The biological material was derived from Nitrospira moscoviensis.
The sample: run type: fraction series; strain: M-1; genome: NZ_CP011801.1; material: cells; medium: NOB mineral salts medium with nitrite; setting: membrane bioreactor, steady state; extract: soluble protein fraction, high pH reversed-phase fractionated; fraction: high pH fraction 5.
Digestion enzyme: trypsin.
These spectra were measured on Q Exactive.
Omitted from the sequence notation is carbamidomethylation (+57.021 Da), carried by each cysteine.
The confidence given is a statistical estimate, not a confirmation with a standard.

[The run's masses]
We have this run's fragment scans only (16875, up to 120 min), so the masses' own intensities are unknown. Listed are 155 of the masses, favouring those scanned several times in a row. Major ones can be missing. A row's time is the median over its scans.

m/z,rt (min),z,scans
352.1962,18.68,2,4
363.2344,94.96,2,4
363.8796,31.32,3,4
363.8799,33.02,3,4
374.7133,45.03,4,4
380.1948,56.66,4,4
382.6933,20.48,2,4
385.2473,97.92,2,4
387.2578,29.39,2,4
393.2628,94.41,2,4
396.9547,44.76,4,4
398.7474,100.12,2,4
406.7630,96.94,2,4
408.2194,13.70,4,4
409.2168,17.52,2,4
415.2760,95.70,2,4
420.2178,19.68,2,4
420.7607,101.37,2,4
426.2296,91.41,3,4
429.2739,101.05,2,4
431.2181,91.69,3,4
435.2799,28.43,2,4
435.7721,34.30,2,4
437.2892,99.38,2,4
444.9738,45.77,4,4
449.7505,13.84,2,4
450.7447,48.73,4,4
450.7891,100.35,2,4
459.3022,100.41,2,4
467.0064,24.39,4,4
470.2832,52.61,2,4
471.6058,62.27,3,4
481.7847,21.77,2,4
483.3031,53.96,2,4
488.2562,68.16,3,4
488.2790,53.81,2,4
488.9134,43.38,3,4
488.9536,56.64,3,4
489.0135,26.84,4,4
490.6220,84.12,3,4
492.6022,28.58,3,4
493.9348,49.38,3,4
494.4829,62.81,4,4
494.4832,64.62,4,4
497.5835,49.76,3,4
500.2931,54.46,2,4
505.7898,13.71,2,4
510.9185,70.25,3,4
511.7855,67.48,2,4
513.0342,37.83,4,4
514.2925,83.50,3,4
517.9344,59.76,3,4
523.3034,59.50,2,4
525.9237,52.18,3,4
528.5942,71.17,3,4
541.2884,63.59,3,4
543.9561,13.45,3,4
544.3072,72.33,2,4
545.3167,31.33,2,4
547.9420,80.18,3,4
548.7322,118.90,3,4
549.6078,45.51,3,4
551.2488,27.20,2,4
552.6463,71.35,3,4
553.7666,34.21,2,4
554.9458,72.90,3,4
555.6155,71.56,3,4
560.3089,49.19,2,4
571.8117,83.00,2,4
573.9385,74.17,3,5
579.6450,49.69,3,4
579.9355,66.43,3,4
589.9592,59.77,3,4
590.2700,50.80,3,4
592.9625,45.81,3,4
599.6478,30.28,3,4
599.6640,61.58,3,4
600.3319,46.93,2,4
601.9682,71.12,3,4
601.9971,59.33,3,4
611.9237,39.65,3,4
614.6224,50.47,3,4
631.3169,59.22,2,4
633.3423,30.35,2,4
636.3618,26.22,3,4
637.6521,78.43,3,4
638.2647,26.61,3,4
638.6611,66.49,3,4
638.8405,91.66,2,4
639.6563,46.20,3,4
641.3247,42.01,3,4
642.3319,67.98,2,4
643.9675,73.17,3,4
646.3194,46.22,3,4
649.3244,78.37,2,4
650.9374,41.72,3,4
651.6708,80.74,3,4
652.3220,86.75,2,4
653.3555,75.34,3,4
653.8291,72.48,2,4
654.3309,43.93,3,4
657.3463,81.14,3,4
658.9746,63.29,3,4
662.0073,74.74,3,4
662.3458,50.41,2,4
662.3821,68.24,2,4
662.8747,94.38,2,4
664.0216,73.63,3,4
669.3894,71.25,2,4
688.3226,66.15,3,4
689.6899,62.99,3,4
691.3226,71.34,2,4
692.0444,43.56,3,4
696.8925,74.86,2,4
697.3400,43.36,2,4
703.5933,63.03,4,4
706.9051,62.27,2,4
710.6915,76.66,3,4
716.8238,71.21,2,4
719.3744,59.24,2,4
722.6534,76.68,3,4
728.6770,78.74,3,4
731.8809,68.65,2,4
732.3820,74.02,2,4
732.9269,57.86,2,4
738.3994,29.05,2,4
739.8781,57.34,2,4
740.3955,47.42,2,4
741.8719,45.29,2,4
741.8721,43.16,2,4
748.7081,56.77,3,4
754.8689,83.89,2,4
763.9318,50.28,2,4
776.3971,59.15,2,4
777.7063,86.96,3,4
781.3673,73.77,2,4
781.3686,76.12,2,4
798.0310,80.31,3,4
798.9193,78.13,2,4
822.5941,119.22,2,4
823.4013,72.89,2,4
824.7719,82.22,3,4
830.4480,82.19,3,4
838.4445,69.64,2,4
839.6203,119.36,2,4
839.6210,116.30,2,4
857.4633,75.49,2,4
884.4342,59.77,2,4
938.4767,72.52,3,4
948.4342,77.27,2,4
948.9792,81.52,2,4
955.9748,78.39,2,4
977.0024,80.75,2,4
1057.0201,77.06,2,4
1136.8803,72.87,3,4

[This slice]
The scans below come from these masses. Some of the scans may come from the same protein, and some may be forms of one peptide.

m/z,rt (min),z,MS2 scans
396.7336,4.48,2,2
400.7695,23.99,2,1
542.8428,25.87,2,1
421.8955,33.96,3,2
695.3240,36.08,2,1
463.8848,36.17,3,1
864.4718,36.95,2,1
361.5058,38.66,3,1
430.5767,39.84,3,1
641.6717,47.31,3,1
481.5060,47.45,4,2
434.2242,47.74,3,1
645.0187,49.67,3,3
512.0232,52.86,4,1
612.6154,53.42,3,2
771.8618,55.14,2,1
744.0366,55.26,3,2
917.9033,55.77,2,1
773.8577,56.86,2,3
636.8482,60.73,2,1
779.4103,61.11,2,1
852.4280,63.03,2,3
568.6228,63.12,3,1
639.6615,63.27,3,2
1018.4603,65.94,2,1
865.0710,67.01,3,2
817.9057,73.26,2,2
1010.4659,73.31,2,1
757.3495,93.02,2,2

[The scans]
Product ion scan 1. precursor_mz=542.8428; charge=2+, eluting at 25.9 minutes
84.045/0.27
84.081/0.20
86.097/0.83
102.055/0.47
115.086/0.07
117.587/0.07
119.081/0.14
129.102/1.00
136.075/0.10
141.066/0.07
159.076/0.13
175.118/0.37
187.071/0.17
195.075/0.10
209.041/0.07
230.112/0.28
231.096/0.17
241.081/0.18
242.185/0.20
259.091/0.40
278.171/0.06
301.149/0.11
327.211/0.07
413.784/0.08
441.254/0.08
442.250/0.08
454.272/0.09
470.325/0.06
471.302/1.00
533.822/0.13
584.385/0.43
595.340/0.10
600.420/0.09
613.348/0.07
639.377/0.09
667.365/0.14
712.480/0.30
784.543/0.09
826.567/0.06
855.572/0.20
Peak annotations: 600.420 y5; 784.543 y7; 855.572 y8; 230.112 b2; 301.149 b3; 129.102 y1-H2O; 84.045 immonium Q-NH3; 84.081 immonium K-NH3; 86.097 immonium L/I
Ranking:
* TQAAILAIRK - 90%
Source protein: Transcriptional regulatory protein LiaR (liaR, A0A0K2G7I0)

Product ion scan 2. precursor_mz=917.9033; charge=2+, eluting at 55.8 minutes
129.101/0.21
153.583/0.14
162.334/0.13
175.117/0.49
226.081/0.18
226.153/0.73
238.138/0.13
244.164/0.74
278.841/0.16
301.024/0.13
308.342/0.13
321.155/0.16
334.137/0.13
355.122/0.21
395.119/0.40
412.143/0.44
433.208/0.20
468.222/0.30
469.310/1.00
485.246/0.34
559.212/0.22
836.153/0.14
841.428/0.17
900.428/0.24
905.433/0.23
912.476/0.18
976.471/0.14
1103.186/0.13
Peak annotations: 244.164 y2; 469.310 y4; 905.433 y8; 976.471 y9; 226.081 b2; 355.122 b3; 412.143 b4; 559.212 b5; 129.101 y1-H2O; 226.153 y2-H2O; 912.476 y9-CH4SO; 395.119 b4-NH3; 334.137 internal EGF
Ranking:
* [Gln->pyro-Glu]-QNEGFNWASM[Oxidation]SDPKPK - 99%
Source protein: Putative dihem cytochrome c (NITMOv2_0741, A0A0K2G990)

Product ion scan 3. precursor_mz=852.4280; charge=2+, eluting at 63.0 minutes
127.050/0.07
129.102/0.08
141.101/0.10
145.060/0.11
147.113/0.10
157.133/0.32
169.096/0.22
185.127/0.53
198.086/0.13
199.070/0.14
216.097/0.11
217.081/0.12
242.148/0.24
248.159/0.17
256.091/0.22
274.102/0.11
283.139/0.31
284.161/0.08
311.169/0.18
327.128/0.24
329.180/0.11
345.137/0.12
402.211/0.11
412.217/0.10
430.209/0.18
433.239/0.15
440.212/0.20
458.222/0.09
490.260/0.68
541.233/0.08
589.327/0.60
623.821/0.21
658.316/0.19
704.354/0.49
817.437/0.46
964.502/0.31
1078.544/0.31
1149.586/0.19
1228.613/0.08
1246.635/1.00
Peak annotations: 147.113 y1; 248.159 y2; 433.239 y5; 490.260 y6; 589.327 y7; 704.354 y8; 817.437 y9; 964.502 y10; 1078.544 y11; 1149.586 y12; 1246.635 y13; 623.821 y13++; 185.127 b2; 242.148 b3; 329.180 b4; 458.222 b5; 129.102 y1-H2O; 311.169 b4-H2O; 440.212 b5-H2O; 157.133 a2; 127.050 internal GS-H2O; 141.101 internal PA-CO; 145.060 internal GS; 169.096 internal PA; 198.086 internal AGS-H2O; 199.070 internal SE-H2O; 216.097 internal AGS; 217.081 internal SE; 256.091 internal GSE-H2O; 274.102 internal GSE; 283.139 internal PAN; 345.137 internal AGSE; 430.209 internal PANF; 658.316 internal PANFLD
Ranking:
* LAGSEPANFLDVGGGATK - 99%
Source protein: Succinate--CoA ligase [ADP-forming] subunit beta (sucC, A0A0K2G945)

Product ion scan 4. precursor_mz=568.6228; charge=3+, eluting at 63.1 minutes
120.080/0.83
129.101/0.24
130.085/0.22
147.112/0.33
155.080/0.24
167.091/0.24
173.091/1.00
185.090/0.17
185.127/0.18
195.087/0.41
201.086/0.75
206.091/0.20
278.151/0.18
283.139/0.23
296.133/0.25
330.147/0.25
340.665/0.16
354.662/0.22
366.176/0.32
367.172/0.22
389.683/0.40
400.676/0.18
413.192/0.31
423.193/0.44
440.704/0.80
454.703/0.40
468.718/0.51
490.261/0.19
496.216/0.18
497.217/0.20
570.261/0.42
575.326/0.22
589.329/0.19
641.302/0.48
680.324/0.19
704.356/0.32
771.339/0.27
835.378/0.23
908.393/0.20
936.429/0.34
The same neutral mass as scan 3, in a different charge state and at about the same time. Recurring here: scan 3's b2, y1, y6, y7 and y8.
Peak annotations: 147.112 y1; 490.261 y6; 589.329 y7; 704.356 y8; 185.127 b2; 129.101 y1-H2O; 130.085 y1-NH3; 120.080 immonium F
Ranking:
* LAGSEPANFLDVGGGATK - 90%
Source protein: Succinate--CoA ligase [ADP-forming] subunit beta (sucC, A0A0K2G945)

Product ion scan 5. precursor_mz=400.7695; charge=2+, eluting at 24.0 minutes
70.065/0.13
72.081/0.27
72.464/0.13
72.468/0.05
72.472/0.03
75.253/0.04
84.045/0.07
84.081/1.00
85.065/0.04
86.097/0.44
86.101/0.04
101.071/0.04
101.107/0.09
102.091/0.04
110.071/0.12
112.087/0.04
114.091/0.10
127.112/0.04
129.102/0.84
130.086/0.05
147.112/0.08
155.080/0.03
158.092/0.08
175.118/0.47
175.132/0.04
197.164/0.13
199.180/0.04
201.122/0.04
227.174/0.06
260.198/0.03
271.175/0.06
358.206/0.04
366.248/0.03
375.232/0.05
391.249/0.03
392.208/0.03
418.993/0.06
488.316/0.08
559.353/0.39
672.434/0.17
Peak annotations: 175.118 y1; 375.232 y3; 488.316 y4; 559.353 y5; 672.434 y6; 158.092 y1-NH3; 271.175 y2-NH3; 358.206 y3-NH3; 101.107 a1; 84.081 immonium K-NH3; 86.097 immonium L/I; 112.087 immonium R-NH3
Ranking:
* KIALSLR - 99%
Source protein: Small ribosomal subunit protein bS1 (rpsA, A0A0K2G782)

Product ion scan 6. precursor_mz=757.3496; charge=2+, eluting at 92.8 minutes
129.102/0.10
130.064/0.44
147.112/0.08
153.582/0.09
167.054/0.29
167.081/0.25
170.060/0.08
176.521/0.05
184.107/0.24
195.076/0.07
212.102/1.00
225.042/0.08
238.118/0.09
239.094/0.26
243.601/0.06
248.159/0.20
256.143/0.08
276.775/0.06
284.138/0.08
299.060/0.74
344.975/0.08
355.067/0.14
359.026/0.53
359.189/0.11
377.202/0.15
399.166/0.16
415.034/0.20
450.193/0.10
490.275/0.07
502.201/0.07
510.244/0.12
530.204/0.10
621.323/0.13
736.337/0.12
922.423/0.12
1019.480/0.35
Peak annotations: 147.112 y1; 248.159 y2; 377.202 y3; 621.323 y5; 922.423 y7; 1019.480 y8; 510.244 y8++; 129.102 y1-H2O; 359.189 y3-H2O; 195.076 b2-H2O
Ranking:
* [Gln->pyro-Glu]-QTAPNPWDMIETK - 99%
Source protein: Small ribosomal subunit protein bS1 (rpsA, A0A0K2G782)

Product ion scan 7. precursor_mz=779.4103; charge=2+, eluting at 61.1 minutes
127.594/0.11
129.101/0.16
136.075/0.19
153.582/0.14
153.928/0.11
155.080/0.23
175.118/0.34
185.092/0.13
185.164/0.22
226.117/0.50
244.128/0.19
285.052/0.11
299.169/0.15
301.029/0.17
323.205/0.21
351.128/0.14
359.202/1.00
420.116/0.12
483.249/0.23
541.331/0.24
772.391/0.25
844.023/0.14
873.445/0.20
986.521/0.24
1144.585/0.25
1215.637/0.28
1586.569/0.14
Peak annotations: 175.118 y1; 359.202 y3; 772.391 y8; 873.445 y9; 986.521 y10; 1144.585 y12; 244.128 b3; 155.080 b2-H2O; 226.117 b3-H2O; 483.249 b6-H2O; 185.092 internal PS; 299.169 internal AAGV
Ranking:
* ATAVASALTAAGVDPSR - 99%
Source protein: Inner membrane lipoprotein YiaD (yiaD, A0A0K2GAD1)

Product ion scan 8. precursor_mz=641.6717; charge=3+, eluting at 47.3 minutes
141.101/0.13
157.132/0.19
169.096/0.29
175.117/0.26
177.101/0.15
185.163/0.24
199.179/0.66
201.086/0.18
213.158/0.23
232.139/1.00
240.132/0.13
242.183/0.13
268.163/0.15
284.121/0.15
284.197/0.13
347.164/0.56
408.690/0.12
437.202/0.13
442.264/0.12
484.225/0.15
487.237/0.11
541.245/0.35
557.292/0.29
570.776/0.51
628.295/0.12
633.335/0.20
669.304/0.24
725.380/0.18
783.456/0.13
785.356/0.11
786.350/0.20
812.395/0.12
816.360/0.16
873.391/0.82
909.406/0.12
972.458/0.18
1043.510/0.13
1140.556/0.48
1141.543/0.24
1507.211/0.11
Peak annotations: 175.117 y1; 232.139 y2; 347.164 y3; 484.225 y4; 541.245 y5; 669.304 y6; 816.360 y7; 408.690 y7++; 873.391 y8; 437.202 y8++; 972.458 y9; 1043.510 y10; 1140.556 y11; 570.776 y11++; 628.295 y12++; 783.456 b7; 199.179 a2; 141.101 internal PA-CO; 169.096 internal PA; 201.086 internal EA; 242.183 internal IK; 268.163 internal PAV; 284.121 internal DPA; 442.264 internal IKEA
Ranking:
* IIKEAIDPAVGFQGHN[Deamidated]GR - 99%
Source protein: Succinate--CoA ligase [ADP-forming] subunit beta (sucC, A0A0K2G945)

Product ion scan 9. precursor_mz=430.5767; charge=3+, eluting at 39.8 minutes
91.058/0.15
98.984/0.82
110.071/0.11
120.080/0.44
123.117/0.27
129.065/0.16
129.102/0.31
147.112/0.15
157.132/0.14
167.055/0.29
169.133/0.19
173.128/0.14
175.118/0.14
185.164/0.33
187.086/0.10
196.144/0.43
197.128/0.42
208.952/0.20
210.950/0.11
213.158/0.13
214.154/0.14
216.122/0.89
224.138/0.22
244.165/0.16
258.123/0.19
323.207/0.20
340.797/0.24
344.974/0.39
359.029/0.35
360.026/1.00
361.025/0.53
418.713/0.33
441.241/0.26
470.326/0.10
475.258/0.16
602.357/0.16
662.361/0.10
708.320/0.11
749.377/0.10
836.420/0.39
Peak annotations: 147.112 y1; 244.165 y2; 662.361 y5; 836.420 y7; 418.713 y7++; 475.258 y8++; 129.102 y1-H2O; 224.138 b2-H2O; 323.207 b3-H2O; 441.241 b8-H2O++; 214.154 a2; 120.080 immonium F
Ranking:
* QIVLSSDRFPK - 99%
Source protein: Chromosomal replication initiator protein DnaA (dnaA, A0A0K2G696)

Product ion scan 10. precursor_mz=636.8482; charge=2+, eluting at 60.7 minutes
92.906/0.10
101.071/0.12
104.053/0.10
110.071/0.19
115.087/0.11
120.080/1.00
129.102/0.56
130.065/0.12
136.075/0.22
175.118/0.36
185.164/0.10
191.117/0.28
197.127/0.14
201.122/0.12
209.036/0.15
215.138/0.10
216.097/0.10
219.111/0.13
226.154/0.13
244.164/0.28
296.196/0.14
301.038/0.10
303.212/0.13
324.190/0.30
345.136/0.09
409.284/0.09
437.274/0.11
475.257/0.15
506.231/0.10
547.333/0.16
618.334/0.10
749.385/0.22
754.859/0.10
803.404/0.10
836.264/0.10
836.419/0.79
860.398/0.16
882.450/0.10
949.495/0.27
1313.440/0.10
Against scan 9, the neutral mass is about 17.03 Da lighter. The peaks in common include that scan's y2, y7 and y8++.
Peak annotations: 244.164 y2; 547.333 y4; 749.385 y6; 836.419 y7; 949.495 y8; 475.257 y8++; 324.190 b3; 437.274 b4; 882.450 b8; 129.102 y1-H2O; 226.154 y2-H2O; 197.127 a2; 296.196 a3; 201.122 internal LS; 506.231 internal SDRF; 101.071 immonium Q; 120.080 immonium F
Ranking:
* [Gln->pyro-Glu]-QIVLSSDRFPK - 99%
Source protein: Chromosomal replication initiator protein DnaA (dnaA, A0A0K2G696)

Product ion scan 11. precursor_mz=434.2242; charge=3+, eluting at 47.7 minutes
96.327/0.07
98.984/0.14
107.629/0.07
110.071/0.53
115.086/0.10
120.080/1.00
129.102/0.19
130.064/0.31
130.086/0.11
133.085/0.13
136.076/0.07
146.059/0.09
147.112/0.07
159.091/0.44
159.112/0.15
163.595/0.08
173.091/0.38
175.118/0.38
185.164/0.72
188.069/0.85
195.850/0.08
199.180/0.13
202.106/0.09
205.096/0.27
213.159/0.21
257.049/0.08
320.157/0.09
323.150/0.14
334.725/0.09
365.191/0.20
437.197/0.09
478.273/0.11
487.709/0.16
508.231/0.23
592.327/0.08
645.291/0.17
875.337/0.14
Peak annotations: 175.118 y1; 437.197 y3; 508.231 y4; 645.291 y5; 323.150 y5++; 875.337 y7; 487.709 y8++; 213.159 b2; 185.164 a2; 110.071 immonium H
Ranking:
* VLLVDDHAMMR isolated at M+1 - 90%
Source protein: Oxygen sensor histidine kinase NreB (NITMOv2_2523, A0A0K2GDB4)

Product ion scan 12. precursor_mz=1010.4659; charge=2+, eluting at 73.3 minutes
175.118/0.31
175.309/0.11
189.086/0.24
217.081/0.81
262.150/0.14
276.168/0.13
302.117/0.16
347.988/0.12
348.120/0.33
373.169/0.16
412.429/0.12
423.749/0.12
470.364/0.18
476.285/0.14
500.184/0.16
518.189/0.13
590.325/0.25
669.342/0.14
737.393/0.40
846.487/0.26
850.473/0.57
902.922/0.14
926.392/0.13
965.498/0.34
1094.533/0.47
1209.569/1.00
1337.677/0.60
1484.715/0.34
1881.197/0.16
Peak annotations: 175.118 y1; 262.150 y2; 476.285 y4; 590.325 y5; 737.393 y6; 850.473 y7; 965.498 y8; 1094.533 y9; 1209.569 y10; 1337.677 y11; 669.342 y11++; 1484.715 y12; 217.081 b2; 348.120 b3; 926.392 b8; 518.189 b5-H2O; 189.086 a2; 276.168 internal FK; 373.169 internal KDE
Ranking:
* SEMSTFKDEDIFNTISR - 99%
Source protein: Putative dihem cytochrome c (NITMOv2_0741, A0A0K2G990)

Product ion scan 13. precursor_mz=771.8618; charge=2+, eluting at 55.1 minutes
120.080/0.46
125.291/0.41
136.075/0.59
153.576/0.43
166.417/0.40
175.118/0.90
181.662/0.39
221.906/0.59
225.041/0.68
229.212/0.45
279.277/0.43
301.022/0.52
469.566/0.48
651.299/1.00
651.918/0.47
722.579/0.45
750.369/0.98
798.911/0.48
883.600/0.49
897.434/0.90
Peak annotations: 175.118 y1; 651.299 y5; 750.369 y6; 897.434 y7; 120.080 immonium F; 136.075 immonium Y
Ranking:
* MTTGPSAFVSPEYR - 90%
Source protein: histidine kinase (NITMOv2_2688, A0A0K2GDR7)

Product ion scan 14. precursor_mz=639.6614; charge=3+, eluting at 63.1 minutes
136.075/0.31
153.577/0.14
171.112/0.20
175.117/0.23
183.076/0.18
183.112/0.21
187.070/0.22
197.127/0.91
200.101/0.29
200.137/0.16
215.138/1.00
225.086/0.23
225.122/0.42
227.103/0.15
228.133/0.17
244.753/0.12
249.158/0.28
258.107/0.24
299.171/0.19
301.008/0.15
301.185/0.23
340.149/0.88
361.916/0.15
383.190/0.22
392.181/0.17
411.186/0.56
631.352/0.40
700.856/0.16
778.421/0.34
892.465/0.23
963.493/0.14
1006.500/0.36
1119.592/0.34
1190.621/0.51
Peak annotations: 301.185 y3; 631.352 y6; 778.421 y7; 892.465 y8; 1006.500 y9; 1119.592 y10; 1190.621 y11; 225.122 b2-H2O; 340.149 b3-H2O; 411.186 b4-H2O; 215.138 a2; 171.112 internal VA; 187.070 internal DA; 200.101 internal AQ; 200.137 internal QV-CO; 228.133 internal QV; 258.107 internal DAA; 299.171 internal AQV
Ranking:
* ELDAAQVALNNFSSRPGK - 90%
Source protein: Putative dihem cytochrome c (NITMOv2_0741, A0A0K2G990)

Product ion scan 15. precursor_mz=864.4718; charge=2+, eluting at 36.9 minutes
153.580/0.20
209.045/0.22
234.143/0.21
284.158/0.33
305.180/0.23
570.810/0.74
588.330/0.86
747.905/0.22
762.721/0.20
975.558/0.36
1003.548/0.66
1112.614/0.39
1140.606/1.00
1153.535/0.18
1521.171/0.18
Peak annotations: 234.143 y2; 305.180 y3; 588.330 y6; 1003.548 b9; 1140.606 b10; 570.810 b10++; 747.905 b14++; 975.558 a9; 1112.614 a10; 284.158 internal PSV
Ranking:
* AIYRGESLIHPSVASK - 90%
Source protein: Transcriptional regulatory protein LiaR (liaR, A0A0K2G7I0)

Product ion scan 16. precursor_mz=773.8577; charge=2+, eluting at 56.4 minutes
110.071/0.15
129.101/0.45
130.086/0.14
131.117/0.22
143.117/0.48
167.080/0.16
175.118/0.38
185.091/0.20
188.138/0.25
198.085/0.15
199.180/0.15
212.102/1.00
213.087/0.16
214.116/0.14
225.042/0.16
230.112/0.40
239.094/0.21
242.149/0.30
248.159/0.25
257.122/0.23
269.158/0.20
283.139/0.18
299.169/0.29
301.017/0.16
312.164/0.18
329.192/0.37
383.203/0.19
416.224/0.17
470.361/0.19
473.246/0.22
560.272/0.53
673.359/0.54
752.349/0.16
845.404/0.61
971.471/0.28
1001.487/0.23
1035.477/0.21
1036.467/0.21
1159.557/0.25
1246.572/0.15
Peak annotations: 248.159 y2; 752.349 y6; 1035.477 y8; 1246.572 y10; 230.112 b2; 129.101 y1-H2O; 130.086 y1-NH3; 212.102 b2-H2O; 213.087 b2-NH3; 283.139 b3-H2O
Ranking:
* QTAPNPWDM[Oxidation]IETK - 90%
Source protein: Small ribosomal subunit protein bS1 (rpsA, A0A0K2G782)

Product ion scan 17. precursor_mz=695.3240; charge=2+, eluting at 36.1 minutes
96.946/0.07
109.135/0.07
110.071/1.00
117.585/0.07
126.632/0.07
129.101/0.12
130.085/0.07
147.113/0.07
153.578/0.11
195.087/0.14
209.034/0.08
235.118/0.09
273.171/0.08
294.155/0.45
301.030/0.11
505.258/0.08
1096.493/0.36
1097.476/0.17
Peak annotations: 147.113 y1; 505.258 y5; 1096.493 y10; 294.155 b3; 130.085 y1-NH3; 129.101 a2; 195.087 internal GH; 235.118 internal HP; 110.071 immonium H
Ranking:
* VGHPSEMFSVGDK - 90%
Source protein: Small ribosomal subunit protein bS1 (rpsA, A0A0K2G782)

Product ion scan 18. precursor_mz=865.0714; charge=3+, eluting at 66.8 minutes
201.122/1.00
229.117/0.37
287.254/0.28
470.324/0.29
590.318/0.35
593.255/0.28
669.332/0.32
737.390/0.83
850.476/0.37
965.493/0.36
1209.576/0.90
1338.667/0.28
Against scan 12, this peptide measures about 573.28 Da heavier. Recurring here: scan 12's y5, y6, y7, y8, y10 and y11++.
Peak annotations: 590.318 y5; 737.390 y6; 850.476 y7; 965.493 y8; 1209.576 y10; 669.332 y11++; 229.117 b2; 201.122 a2
Ranking:
* DLSNKSEM[Oxidation]STFKDEDIFNTISR - 90%
Source protein: Putative dihem cytochrome c (NITMOv2_0741, A0A0K2G990)

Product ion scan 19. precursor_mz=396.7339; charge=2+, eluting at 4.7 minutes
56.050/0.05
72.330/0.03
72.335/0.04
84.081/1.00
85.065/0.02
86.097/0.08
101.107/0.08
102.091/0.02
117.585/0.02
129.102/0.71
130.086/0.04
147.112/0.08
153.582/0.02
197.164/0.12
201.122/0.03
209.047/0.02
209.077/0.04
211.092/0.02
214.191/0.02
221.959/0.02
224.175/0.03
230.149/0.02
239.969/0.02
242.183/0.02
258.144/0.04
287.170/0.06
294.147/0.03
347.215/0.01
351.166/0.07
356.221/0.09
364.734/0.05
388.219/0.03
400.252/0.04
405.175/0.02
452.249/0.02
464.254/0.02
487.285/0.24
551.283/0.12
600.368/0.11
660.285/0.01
Peak annotations: 147.112 y1; 294.147 y2; 351.166 y3; 464.254 y4; 551.283 y5; 242.183 b2; 129.102 y1-H2O; 130.086 y1-NH3; 230.149 y2-CH4SO; 287.170 y3-CH4SO; 400.252 y4-CH4SO; 487.285 y5-CH4SO; 600.368 y6-CH4SO; 224.175 b2-H2O; 101.107 a1; 214.191 a2; 364.734 parent-CH4SO++; 388.219 parent-NH3++; 84.081 immonium K-NH3; 86.097 immonium L/I
Ranking:
* KISLGM[Oxidation]K - 99%
Source protein: Small ribosomal subunit protein bS1 (rpsA, A0A0K2G782)

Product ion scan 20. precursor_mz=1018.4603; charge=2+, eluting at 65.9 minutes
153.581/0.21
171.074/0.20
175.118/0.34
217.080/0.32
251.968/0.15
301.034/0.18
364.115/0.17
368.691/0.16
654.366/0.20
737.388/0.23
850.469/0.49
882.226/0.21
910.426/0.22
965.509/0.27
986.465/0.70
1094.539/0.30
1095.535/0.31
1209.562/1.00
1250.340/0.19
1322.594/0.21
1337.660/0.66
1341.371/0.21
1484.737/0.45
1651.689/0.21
Compared with scan 12, the neutral mass is about 15.99 Da heavier. Shared peaks include that scan's y1, y6, y7, y8, y9, y10, y11 and y12. Shifted by that mass: that scan's b3 to 364.115.
Peak annotations: 175.118 y1; 737.388 y6; 850.469 y7; 965.509 y8; 1094.539 y9; 1209.562 y10; 1337.660 y11; 1484.737 y12; 910.426 y15++; 217.080 b2; 364.115 b3; 986.465 parent-CH4SO++; 1095.535 y9 isotope
Ranking:
* SEM[Oxidation]STFKDEDIFNTISR - 99%
Source protein: Putative dihem cytochrome c (NITMOv2_0741, A0A0K2G990)

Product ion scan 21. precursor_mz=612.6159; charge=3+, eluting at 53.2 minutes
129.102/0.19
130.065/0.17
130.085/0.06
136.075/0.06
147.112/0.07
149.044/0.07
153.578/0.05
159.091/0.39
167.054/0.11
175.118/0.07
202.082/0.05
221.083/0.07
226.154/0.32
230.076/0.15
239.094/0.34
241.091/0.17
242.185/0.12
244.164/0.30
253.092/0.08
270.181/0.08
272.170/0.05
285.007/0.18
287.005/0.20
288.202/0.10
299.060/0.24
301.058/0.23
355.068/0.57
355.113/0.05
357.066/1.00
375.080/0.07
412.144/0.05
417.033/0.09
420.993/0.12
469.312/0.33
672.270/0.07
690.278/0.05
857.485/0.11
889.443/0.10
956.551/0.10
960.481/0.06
Peak annotations: 147.112 y1; 244.164 y2; 469.312 y4; 889.443 y8; 960.481 y9; 690.278 b6; 129.102 y1-H2O; 130.085 y1-NH3; 226.154 y2-H2O; 412.144 b4-NH3; 672.270 b6-H2O; 159.091 immonium W
Ranking:
* QNEGFNWASMSDPKPK - 90%
Source protein: Putative dihem cytochrome c (NITMOv2_0741, A0A0K2G990)

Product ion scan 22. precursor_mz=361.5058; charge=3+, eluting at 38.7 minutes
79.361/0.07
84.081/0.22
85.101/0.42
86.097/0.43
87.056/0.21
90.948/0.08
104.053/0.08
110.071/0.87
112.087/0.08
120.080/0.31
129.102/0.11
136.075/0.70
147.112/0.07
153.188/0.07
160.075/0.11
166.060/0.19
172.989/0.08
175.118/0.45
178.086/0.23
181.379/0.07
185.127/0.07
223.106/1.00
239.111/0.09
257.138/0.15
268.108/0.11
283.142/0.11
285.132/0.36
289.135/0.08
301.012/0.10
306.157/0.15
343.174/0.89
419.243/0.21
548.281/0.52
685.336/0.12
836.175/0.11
Peak annotations: 175.118 y1; 306.157 y2; 419.243 y3; 548.281 y4; 685.336 y5; 343.174 y5++; 289.135 y2-NH3; 223.106 a2; 257.138 internal FH-CO; 285.132 internal FH; 86.097 immonium L/I; 104.053 immonium M; 110.071 immonium H; 112.087 immonium R-NH3; 120.080 immonium F; 136.075 immonium Y
Ranking:
* SYFHEIMR - 99%
Source protein: Sigma54 dependent transcriptional regulator (NITMOv2_4539, A0A0K2GIZ2)

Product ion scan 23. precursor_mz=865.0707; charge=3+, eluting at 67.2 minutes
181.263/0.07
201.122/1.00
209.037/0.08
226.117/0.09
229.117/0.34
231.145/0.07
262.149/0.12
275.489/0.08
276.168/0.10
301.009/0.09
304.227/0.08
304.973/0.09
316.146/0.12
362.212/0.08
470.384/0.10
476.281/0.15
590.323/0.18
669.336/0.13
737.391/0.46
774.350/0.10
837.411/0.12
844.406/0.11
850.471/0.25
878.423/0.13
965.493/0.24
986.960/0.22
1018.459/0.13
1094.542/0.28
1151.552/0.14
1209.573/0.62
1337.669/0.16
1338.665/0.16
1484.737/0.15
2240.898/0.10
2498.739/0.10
The same precursor as scan 18 and at about the same time. The peaks in common include scan 18's b2, y5, y6, y7, y8, y10 and y11++.
Peak annotations: 262.149 y2; 476.281 y4; 590.323 y5; 737.391 y6; 850.471 y7; 965.493 y8; 1094.542 y9; 1209.573 y10; 1337.669 y11; 669.336 y11++; 1484.737 y12; 1018.459 y17++; 229.117 b2; 316.146 b3; 774.350 b7; 201.122 a2; 276.168 internal FK; 1338.665 y11 isotope
Ranking:
* DLSNKSEM[Oxidation]STFKDEDIFNTISR - 99%
Source protein: Putative dihem cytochrome c (NITMOv2_0741, A0A0K2G990)

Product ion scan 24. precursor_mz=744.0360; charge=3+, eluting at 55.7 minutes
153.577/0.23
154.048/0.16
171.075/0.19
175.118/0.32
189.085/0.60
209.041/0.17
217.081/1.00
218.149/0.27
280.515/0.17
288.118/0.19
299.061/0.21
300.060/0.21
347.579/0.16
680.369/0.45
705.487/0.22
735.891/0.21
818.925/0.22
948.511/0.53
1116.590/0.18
Peak annotations: 218.149 y2; 948.511 y9; 818.925 y16++; 217.081 b2; 288.118 b3; 189.085 a2
Ranking:
* SEASFATGSSEVKPSFNTALAK isolated at M+1 - 60%
Source protein: Inner membrane lipoprotein YiaD (yiaD, A0A0K2GAD1), if the peptide is right

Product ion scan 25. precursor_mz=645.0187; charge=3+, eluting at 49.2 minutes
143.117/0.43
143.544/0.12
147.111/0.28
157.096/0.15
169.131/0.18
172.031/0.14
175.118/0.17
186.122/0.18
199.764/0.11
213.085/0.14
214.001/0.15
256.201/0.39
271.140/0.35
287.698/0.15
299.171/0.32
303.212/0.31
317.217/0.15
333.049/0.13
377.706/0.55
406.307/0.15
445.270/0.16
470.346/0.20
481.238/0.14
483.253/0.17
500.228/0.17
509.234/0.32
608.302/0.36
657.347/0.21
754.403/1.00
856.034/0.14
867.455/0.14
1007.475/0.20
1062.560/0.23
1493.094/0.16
Peak annotations: 147.111 y1; 317.217 y3; 445.270 y4; 657.347 y6; 754.403 y7; 377.706 y7++; 157.096 b2; 271.140 b3; 481.238 b5-NH3; 1062.560 b10-H2O; 299.171 internal QAV; 509.234 internal PPDQA; 608.302 internal PPDQAV
Ranking:
* GVNVQRPDLTVPPDQAVK - 90%
Source protein: Putative dihem cytochrome c (NITMOv2_0741, A0A0K2G990)

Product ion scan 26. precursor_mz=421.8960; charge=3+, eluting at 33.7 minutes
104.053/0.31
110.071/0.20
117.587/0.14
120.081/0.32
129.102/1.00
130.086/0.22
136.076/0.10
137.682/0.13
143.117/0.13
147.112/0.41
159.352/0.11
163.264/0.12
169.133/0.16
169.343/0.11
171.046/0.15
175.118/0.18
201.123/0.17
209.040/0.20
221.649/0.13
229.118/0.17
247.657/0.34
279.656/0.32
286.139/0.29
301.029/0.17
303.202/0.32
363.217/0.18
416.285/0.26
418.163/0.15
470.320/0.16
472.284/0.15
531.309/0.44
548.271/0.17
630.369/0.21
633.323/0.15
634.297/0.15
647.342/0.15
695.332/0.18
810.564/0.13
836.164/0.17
Peak annotations: 147.112 y1; 303.202 y3; 416.285 y4; 531.309 y5; 634.297 b6; 129.102 y1-H2O; 130.086 y1-NH3; 286.139 internal DIG; 104.053 immonium M
Ranking:
* IKGGMM[Oxidation]VDIGVK - 45%
* IKGGM[Oxidation]MVDIGVK - 40%
Too few site-determining ions to place the modification firmly.
Source protein: Small ribosomal subunit protein bS1 (rpsA, A0A0K2G782)

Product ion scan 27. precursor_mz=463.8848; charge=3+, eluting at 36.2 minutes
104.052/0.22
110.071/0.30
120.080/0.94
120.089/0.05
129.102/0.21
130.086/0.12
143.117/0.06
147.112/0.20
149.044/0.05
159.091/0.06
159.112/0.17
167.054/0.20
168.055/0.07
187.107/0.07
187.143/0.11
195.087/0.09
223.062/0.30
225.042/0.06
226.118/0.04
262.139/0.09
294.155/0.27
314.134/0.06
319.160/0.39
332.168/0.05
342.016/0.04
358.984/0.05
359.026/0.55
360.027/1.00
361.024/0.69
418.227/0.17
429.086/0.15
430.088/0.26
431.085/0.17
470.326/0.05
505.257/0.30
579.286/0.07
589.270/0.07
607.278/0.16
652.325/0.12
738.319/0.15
The same neutral mass as scan 17, in a different charge state and at about the same time. Recurring here: scan 17's b3, y1 and y5.
Peak annotations: 147.112 y1; 262.139 y2; 319.160 y3; 418.227 y4; 505.257 y5; 652.325 y6; 294.155 b3; 607.278 b6; 738.319 b7; 130.086 y1-NH3; 589.270 b6-H2O; 129.102 a2; 579.286 a6; 159.112 internal SV-CO; 187.107 internal SV; 195.087 internal GH; 314.134 internal PSE; 104.052 immonium M; 110.071 immonium H; 120.080 immonium F
Ranking:
* VGHPSEMFSVGDK - 99%
Source protein: Small ribosomal subunit protein bS1 (rpsA, A0A0K2G782)

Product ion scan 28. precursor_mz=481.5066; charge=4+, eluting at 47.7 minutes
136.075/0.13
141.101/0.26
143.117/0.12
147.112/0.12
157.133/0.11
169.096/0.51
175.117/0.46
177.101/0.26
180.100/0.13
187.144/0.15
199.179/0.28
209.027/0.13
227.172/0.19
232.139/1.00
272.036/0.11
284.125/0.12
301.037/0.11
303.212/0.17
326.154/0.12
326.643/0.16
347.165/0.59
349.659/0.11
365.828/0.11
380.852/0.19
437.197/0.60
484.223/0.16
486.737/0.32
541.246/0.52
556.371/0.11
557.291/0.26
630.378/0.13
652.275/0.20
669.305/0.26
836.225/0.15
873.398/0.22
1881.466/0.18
The same neutral mass as scan 8, at another charge and at about the same time. Shared peaks include that scan's y1, y2, y3, y4, y5, y6, y8 and y8++.
Peak annotations: 175.117 y1; 232.139 y2; 347.165 y3; 484.223 y4; 541.246 y5; 669.305 y6; 873.398 y8; 437.197 y8++; 486.737 y9++; 380.852 y11+++; 227.172 b2; 652.275 y6-NH3; 326.643 y6-NH3++; 199.179 a2; 141.101 internal PA-CO; 169.096 internal PA; 284.125 internal DPA
Ranking:
* IIKEAIDPAVGFQGHN[Deamidated]GR - 99%
Source protein: Succinate--CoA ligase [ADP-forming] subunit beta (sucC, A0A0K2G945)

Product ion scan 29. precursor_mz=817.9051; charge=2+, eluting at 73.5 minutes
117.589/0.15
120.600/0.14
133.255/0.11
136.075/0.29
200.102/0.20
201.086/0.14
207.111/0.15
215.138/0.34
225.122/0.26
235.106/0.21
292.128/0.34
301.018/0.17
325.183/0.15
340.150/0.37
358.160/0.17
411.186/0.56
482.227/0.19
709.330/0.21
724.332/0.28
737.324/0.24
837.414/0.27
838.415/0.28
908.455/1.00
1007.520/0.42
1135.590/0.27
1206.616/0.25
Against scan 14, this peptide measures about 282.17 Da lighter. Moved by the same mass: that scan's y9 to 724.332 (y6 here), y10 to 837.414 (y7 here), y11 to 908.455 (y8 here).
Peak annotations: 724.332 y6; 837.414 y7; 908.455 y8; 1007.520 y9; 1135.590 y10; 1206.616 y11; 358.160 b3; 225.122 b2-H2O; 340.150 b3-H2O; 411.186 b4-H2O; 482.227 b5-H2O; 215.138 a2; 200.102 internal AQ; 207.111 internal FS-CO; 235.106 internal FS; 838.415 y7 isotope
Ranking:
* ELDAAQVALNNFSSR - 99%
Source protein: Putative dihem cytochrome c (NITMOv2_0741, A0A0K2G990)

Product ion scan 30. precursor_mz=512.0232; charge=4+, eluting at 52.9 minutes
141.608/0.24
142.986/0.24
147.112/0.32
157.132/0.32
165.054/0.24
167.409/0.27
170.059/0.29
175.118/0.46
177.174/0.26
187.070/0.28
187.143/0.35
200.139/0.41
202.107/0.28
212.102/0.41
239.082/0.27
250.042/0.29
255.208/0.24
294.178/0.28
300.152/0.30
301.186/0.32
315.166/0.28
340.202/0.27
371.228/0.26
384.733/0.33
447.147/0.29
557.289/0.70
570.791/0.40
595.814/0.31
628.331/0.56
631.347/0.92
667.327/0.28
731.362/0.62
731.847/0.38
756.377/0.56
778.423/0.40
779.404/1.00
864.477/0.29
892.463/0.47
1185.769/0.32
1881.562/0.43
Compared with scan 14, the neutral mass is about 128.10 Da heavier. The peaks in common include scan 14's y3, y6, y7 and y8.
Peak annotations: 147.112 y1; 301.186 y3; 631.347 y6; 778.423 y7; 892.463 y8; 595.814 y11++; 371.228 b3; 557.289 b5; 628.331 b6; 756.377 b7; 300.152 internal LDA
Ranking:
* KELDAAQVALNNFSSRPGK - 99%
Source protein: Putative dihem cytochrome c (NITMOv2_0741, A0A0K2G990)

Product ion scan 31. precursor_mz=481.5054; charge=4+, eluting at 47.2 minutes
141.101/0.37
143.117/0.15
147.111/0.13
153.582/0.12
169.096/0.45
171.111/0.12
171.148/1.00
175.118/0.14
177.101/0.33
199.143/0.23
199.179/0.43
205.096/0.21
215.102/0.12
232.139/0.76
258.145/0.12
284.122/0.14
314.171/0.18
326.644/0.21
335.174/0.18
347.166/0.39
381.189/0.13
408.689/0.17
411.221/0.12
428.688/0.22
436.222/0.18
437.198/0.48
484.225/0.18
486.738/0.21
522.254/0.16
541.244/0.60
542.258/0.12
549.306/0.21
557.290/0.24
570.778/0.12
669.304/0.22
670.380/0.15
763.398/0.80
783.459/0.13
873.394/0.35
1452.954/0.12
Same neutral mass as scan 8, in a different charge state and at about the same time. Shared peaks include that scan's y3, y4, y5, y6, y7++, y8, y8++ and y11++.
Peak annotations: 175.118 y1; 232.139 y2; 347.166 y3; 484.225 y4; 541.244 y5; 669.304 y6; 408.689 y7++; 873.394 y8; 437.198 y8++; 486.738 y9++; 522.254 y10++; 570.778 y11++; 783.459 b7; 326.644 y6-NH3++; 428.688 y8-NH3++; 199.179 a2; 141.101 internal PA-CO; 143.117 internal AV-CO; 169.096 internal PA; 171.111 internal AV; 177.101 internal GF-CO; 205.096 internal GF; 258.145 internal KE; 284.122 internal DPA; 314.171 internal EAI
Ranking:
* IIKEAIDPAVGFQGHN[Deamidated]GR - 98%
Source protein: Succinate--CoA ligase [ADP-forming] subunit beta (sucC, A0A0K2G945)

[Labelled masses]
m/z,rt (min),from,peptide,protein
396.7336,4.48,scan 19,KISLGM[Oxidation]K,rpsA
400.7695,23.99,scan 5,KIALSLR,rpsA
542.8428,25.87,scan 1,TQAAILAIRK,liaR
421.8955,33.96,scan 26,IKGGMM[Oxidation]VDIGVK (site uncertain),rpsA
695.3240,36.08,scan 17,VGHPSEMFSVGDK,rpsA
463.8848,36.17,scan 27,VGHPSEMFSVGDK,rpsA
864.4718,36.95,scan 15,AIYRGESLIHPSVASK,liaR
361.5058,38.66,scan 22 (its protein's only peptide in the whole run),SYFHEIMR,Sigma54 dependent transcriptional regulator (A0A0K2GIZ2) (rests on one peptide)
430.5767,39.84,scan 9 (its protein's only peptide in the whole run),QIVLSSDRFPK,dnaA (rests on one peptide)
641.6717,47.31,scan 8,IIKEAIDPAVGFQGHN[Deamidated]GR,sucC
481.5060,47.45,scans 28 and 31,IIKEAIDPAVGFQGHN[Deamidated]GR,sucC
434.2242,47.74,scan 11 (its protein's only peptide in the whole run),VLLVDDHAMMR isolated at M+1,Oxygen sensor histidine kinase NreB (A0A0K2GDB4) (rests on one peptide)
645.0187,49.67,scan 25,GVNVQRPDLTVPPDQAVK,Putative dihem cytochrome c (A0A0K2G990)
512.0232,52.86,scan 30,KELDAAQVALNNFSSRPGK,Putative dihem cytochrome c (A0A0K2G990)
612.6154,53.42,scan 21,QNEGFNWASMSDPKPK,Putative dihem cytochrome c (A0A0K2G990)
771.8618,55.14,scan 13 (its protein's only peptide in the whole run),MTTGPSAFVSPEYR,histidine kinase (A0A0K2GDR7) (rests on one peptide)
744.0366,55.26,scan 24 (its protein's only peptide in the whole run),SEASFATGSSEVKPSFNTALAK isolated at M+1 (uncertain),"yiaD, if the peptide is right (rests on one peptide)"
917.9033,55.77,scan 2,[Gln->pyro-Glu]-QNEGFNWASM[Oxidation]SDPKPK,Putative dihem cytochrome c (A0A0K2G990)
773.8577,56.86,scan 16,QTAPNPWDM[Oxidation]IETK,rpsA
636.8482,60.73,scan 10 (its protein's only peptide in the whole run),[Gln->pyro-Glu]-QIVLSSDRFPK,dnaA (rests on one peptide)
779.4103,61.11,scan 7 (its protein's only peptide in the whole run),ATAVASALTAAGVDPSR,yiaD (rests on one peptide)
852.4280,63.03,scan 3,LAGSEPANFLDVGGGATK,sucC
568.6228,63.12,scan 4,LAGSEPANFLDVGGGATK,sucC
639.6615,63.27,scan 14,ELDAAQVALNNFSSRPGK,Putative dihem cytochrome c (A0A0K2G990)
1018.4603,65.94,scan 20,SEM[Oxidation]STFKDEDIFNTISR,Putative dihem cytochrome c (A0A0K2G990)
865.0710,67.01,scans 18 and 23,DLSNKSEM[Oxidation]STFKDEDIFNTISR,Putative dihem cytochrome c (A0A0K2G990)
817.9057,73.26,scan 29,ELDAAQVALNNFSSR,Putative dihem cytochrome c (A0A0K2G990)
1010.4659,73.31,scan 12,SEMSTFKDEDIFNTISR,Putative dihem cytochrome c (A0A0K2G990)
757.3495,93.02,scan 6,[Gln->pyro-Glu]-QTAPNPWDMIETK,rpsA

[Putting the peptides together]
- Scans 1 and 15: 2 peptides of Transcriptional regulatory protein LiaR (liaR, A0A0K2G7I0). These scans cover residues 119-134 and 205-214 of its 223 residues.
- Scans 2, 12, 14, 18, 20, 21, 23, 25, 29 and 30: 7 peptides of Putative dihem cytochrome c (NITMOv2_0741, A0A0K2G990). These scans cover residues 52-89 and 202-238 of its 333 residues.
- Scans 3, 4, 8, 28 and 31: 2 peptides of Succinate--CoA ligase [ADP-forming] subunit beta (sucC, A0A0K2G945). These scans cover residues 144-161 and 281-298 of its 392 residues.
- Scans 5, 6, 16, 17, 19, 26 and 27: 5 peptides of Small ribosomal subunit protein bS1 (rpsA, A0A0K2G782). These scans cover residues 125-136, 236-248, 349-368 and 523-529 of its 569 residues.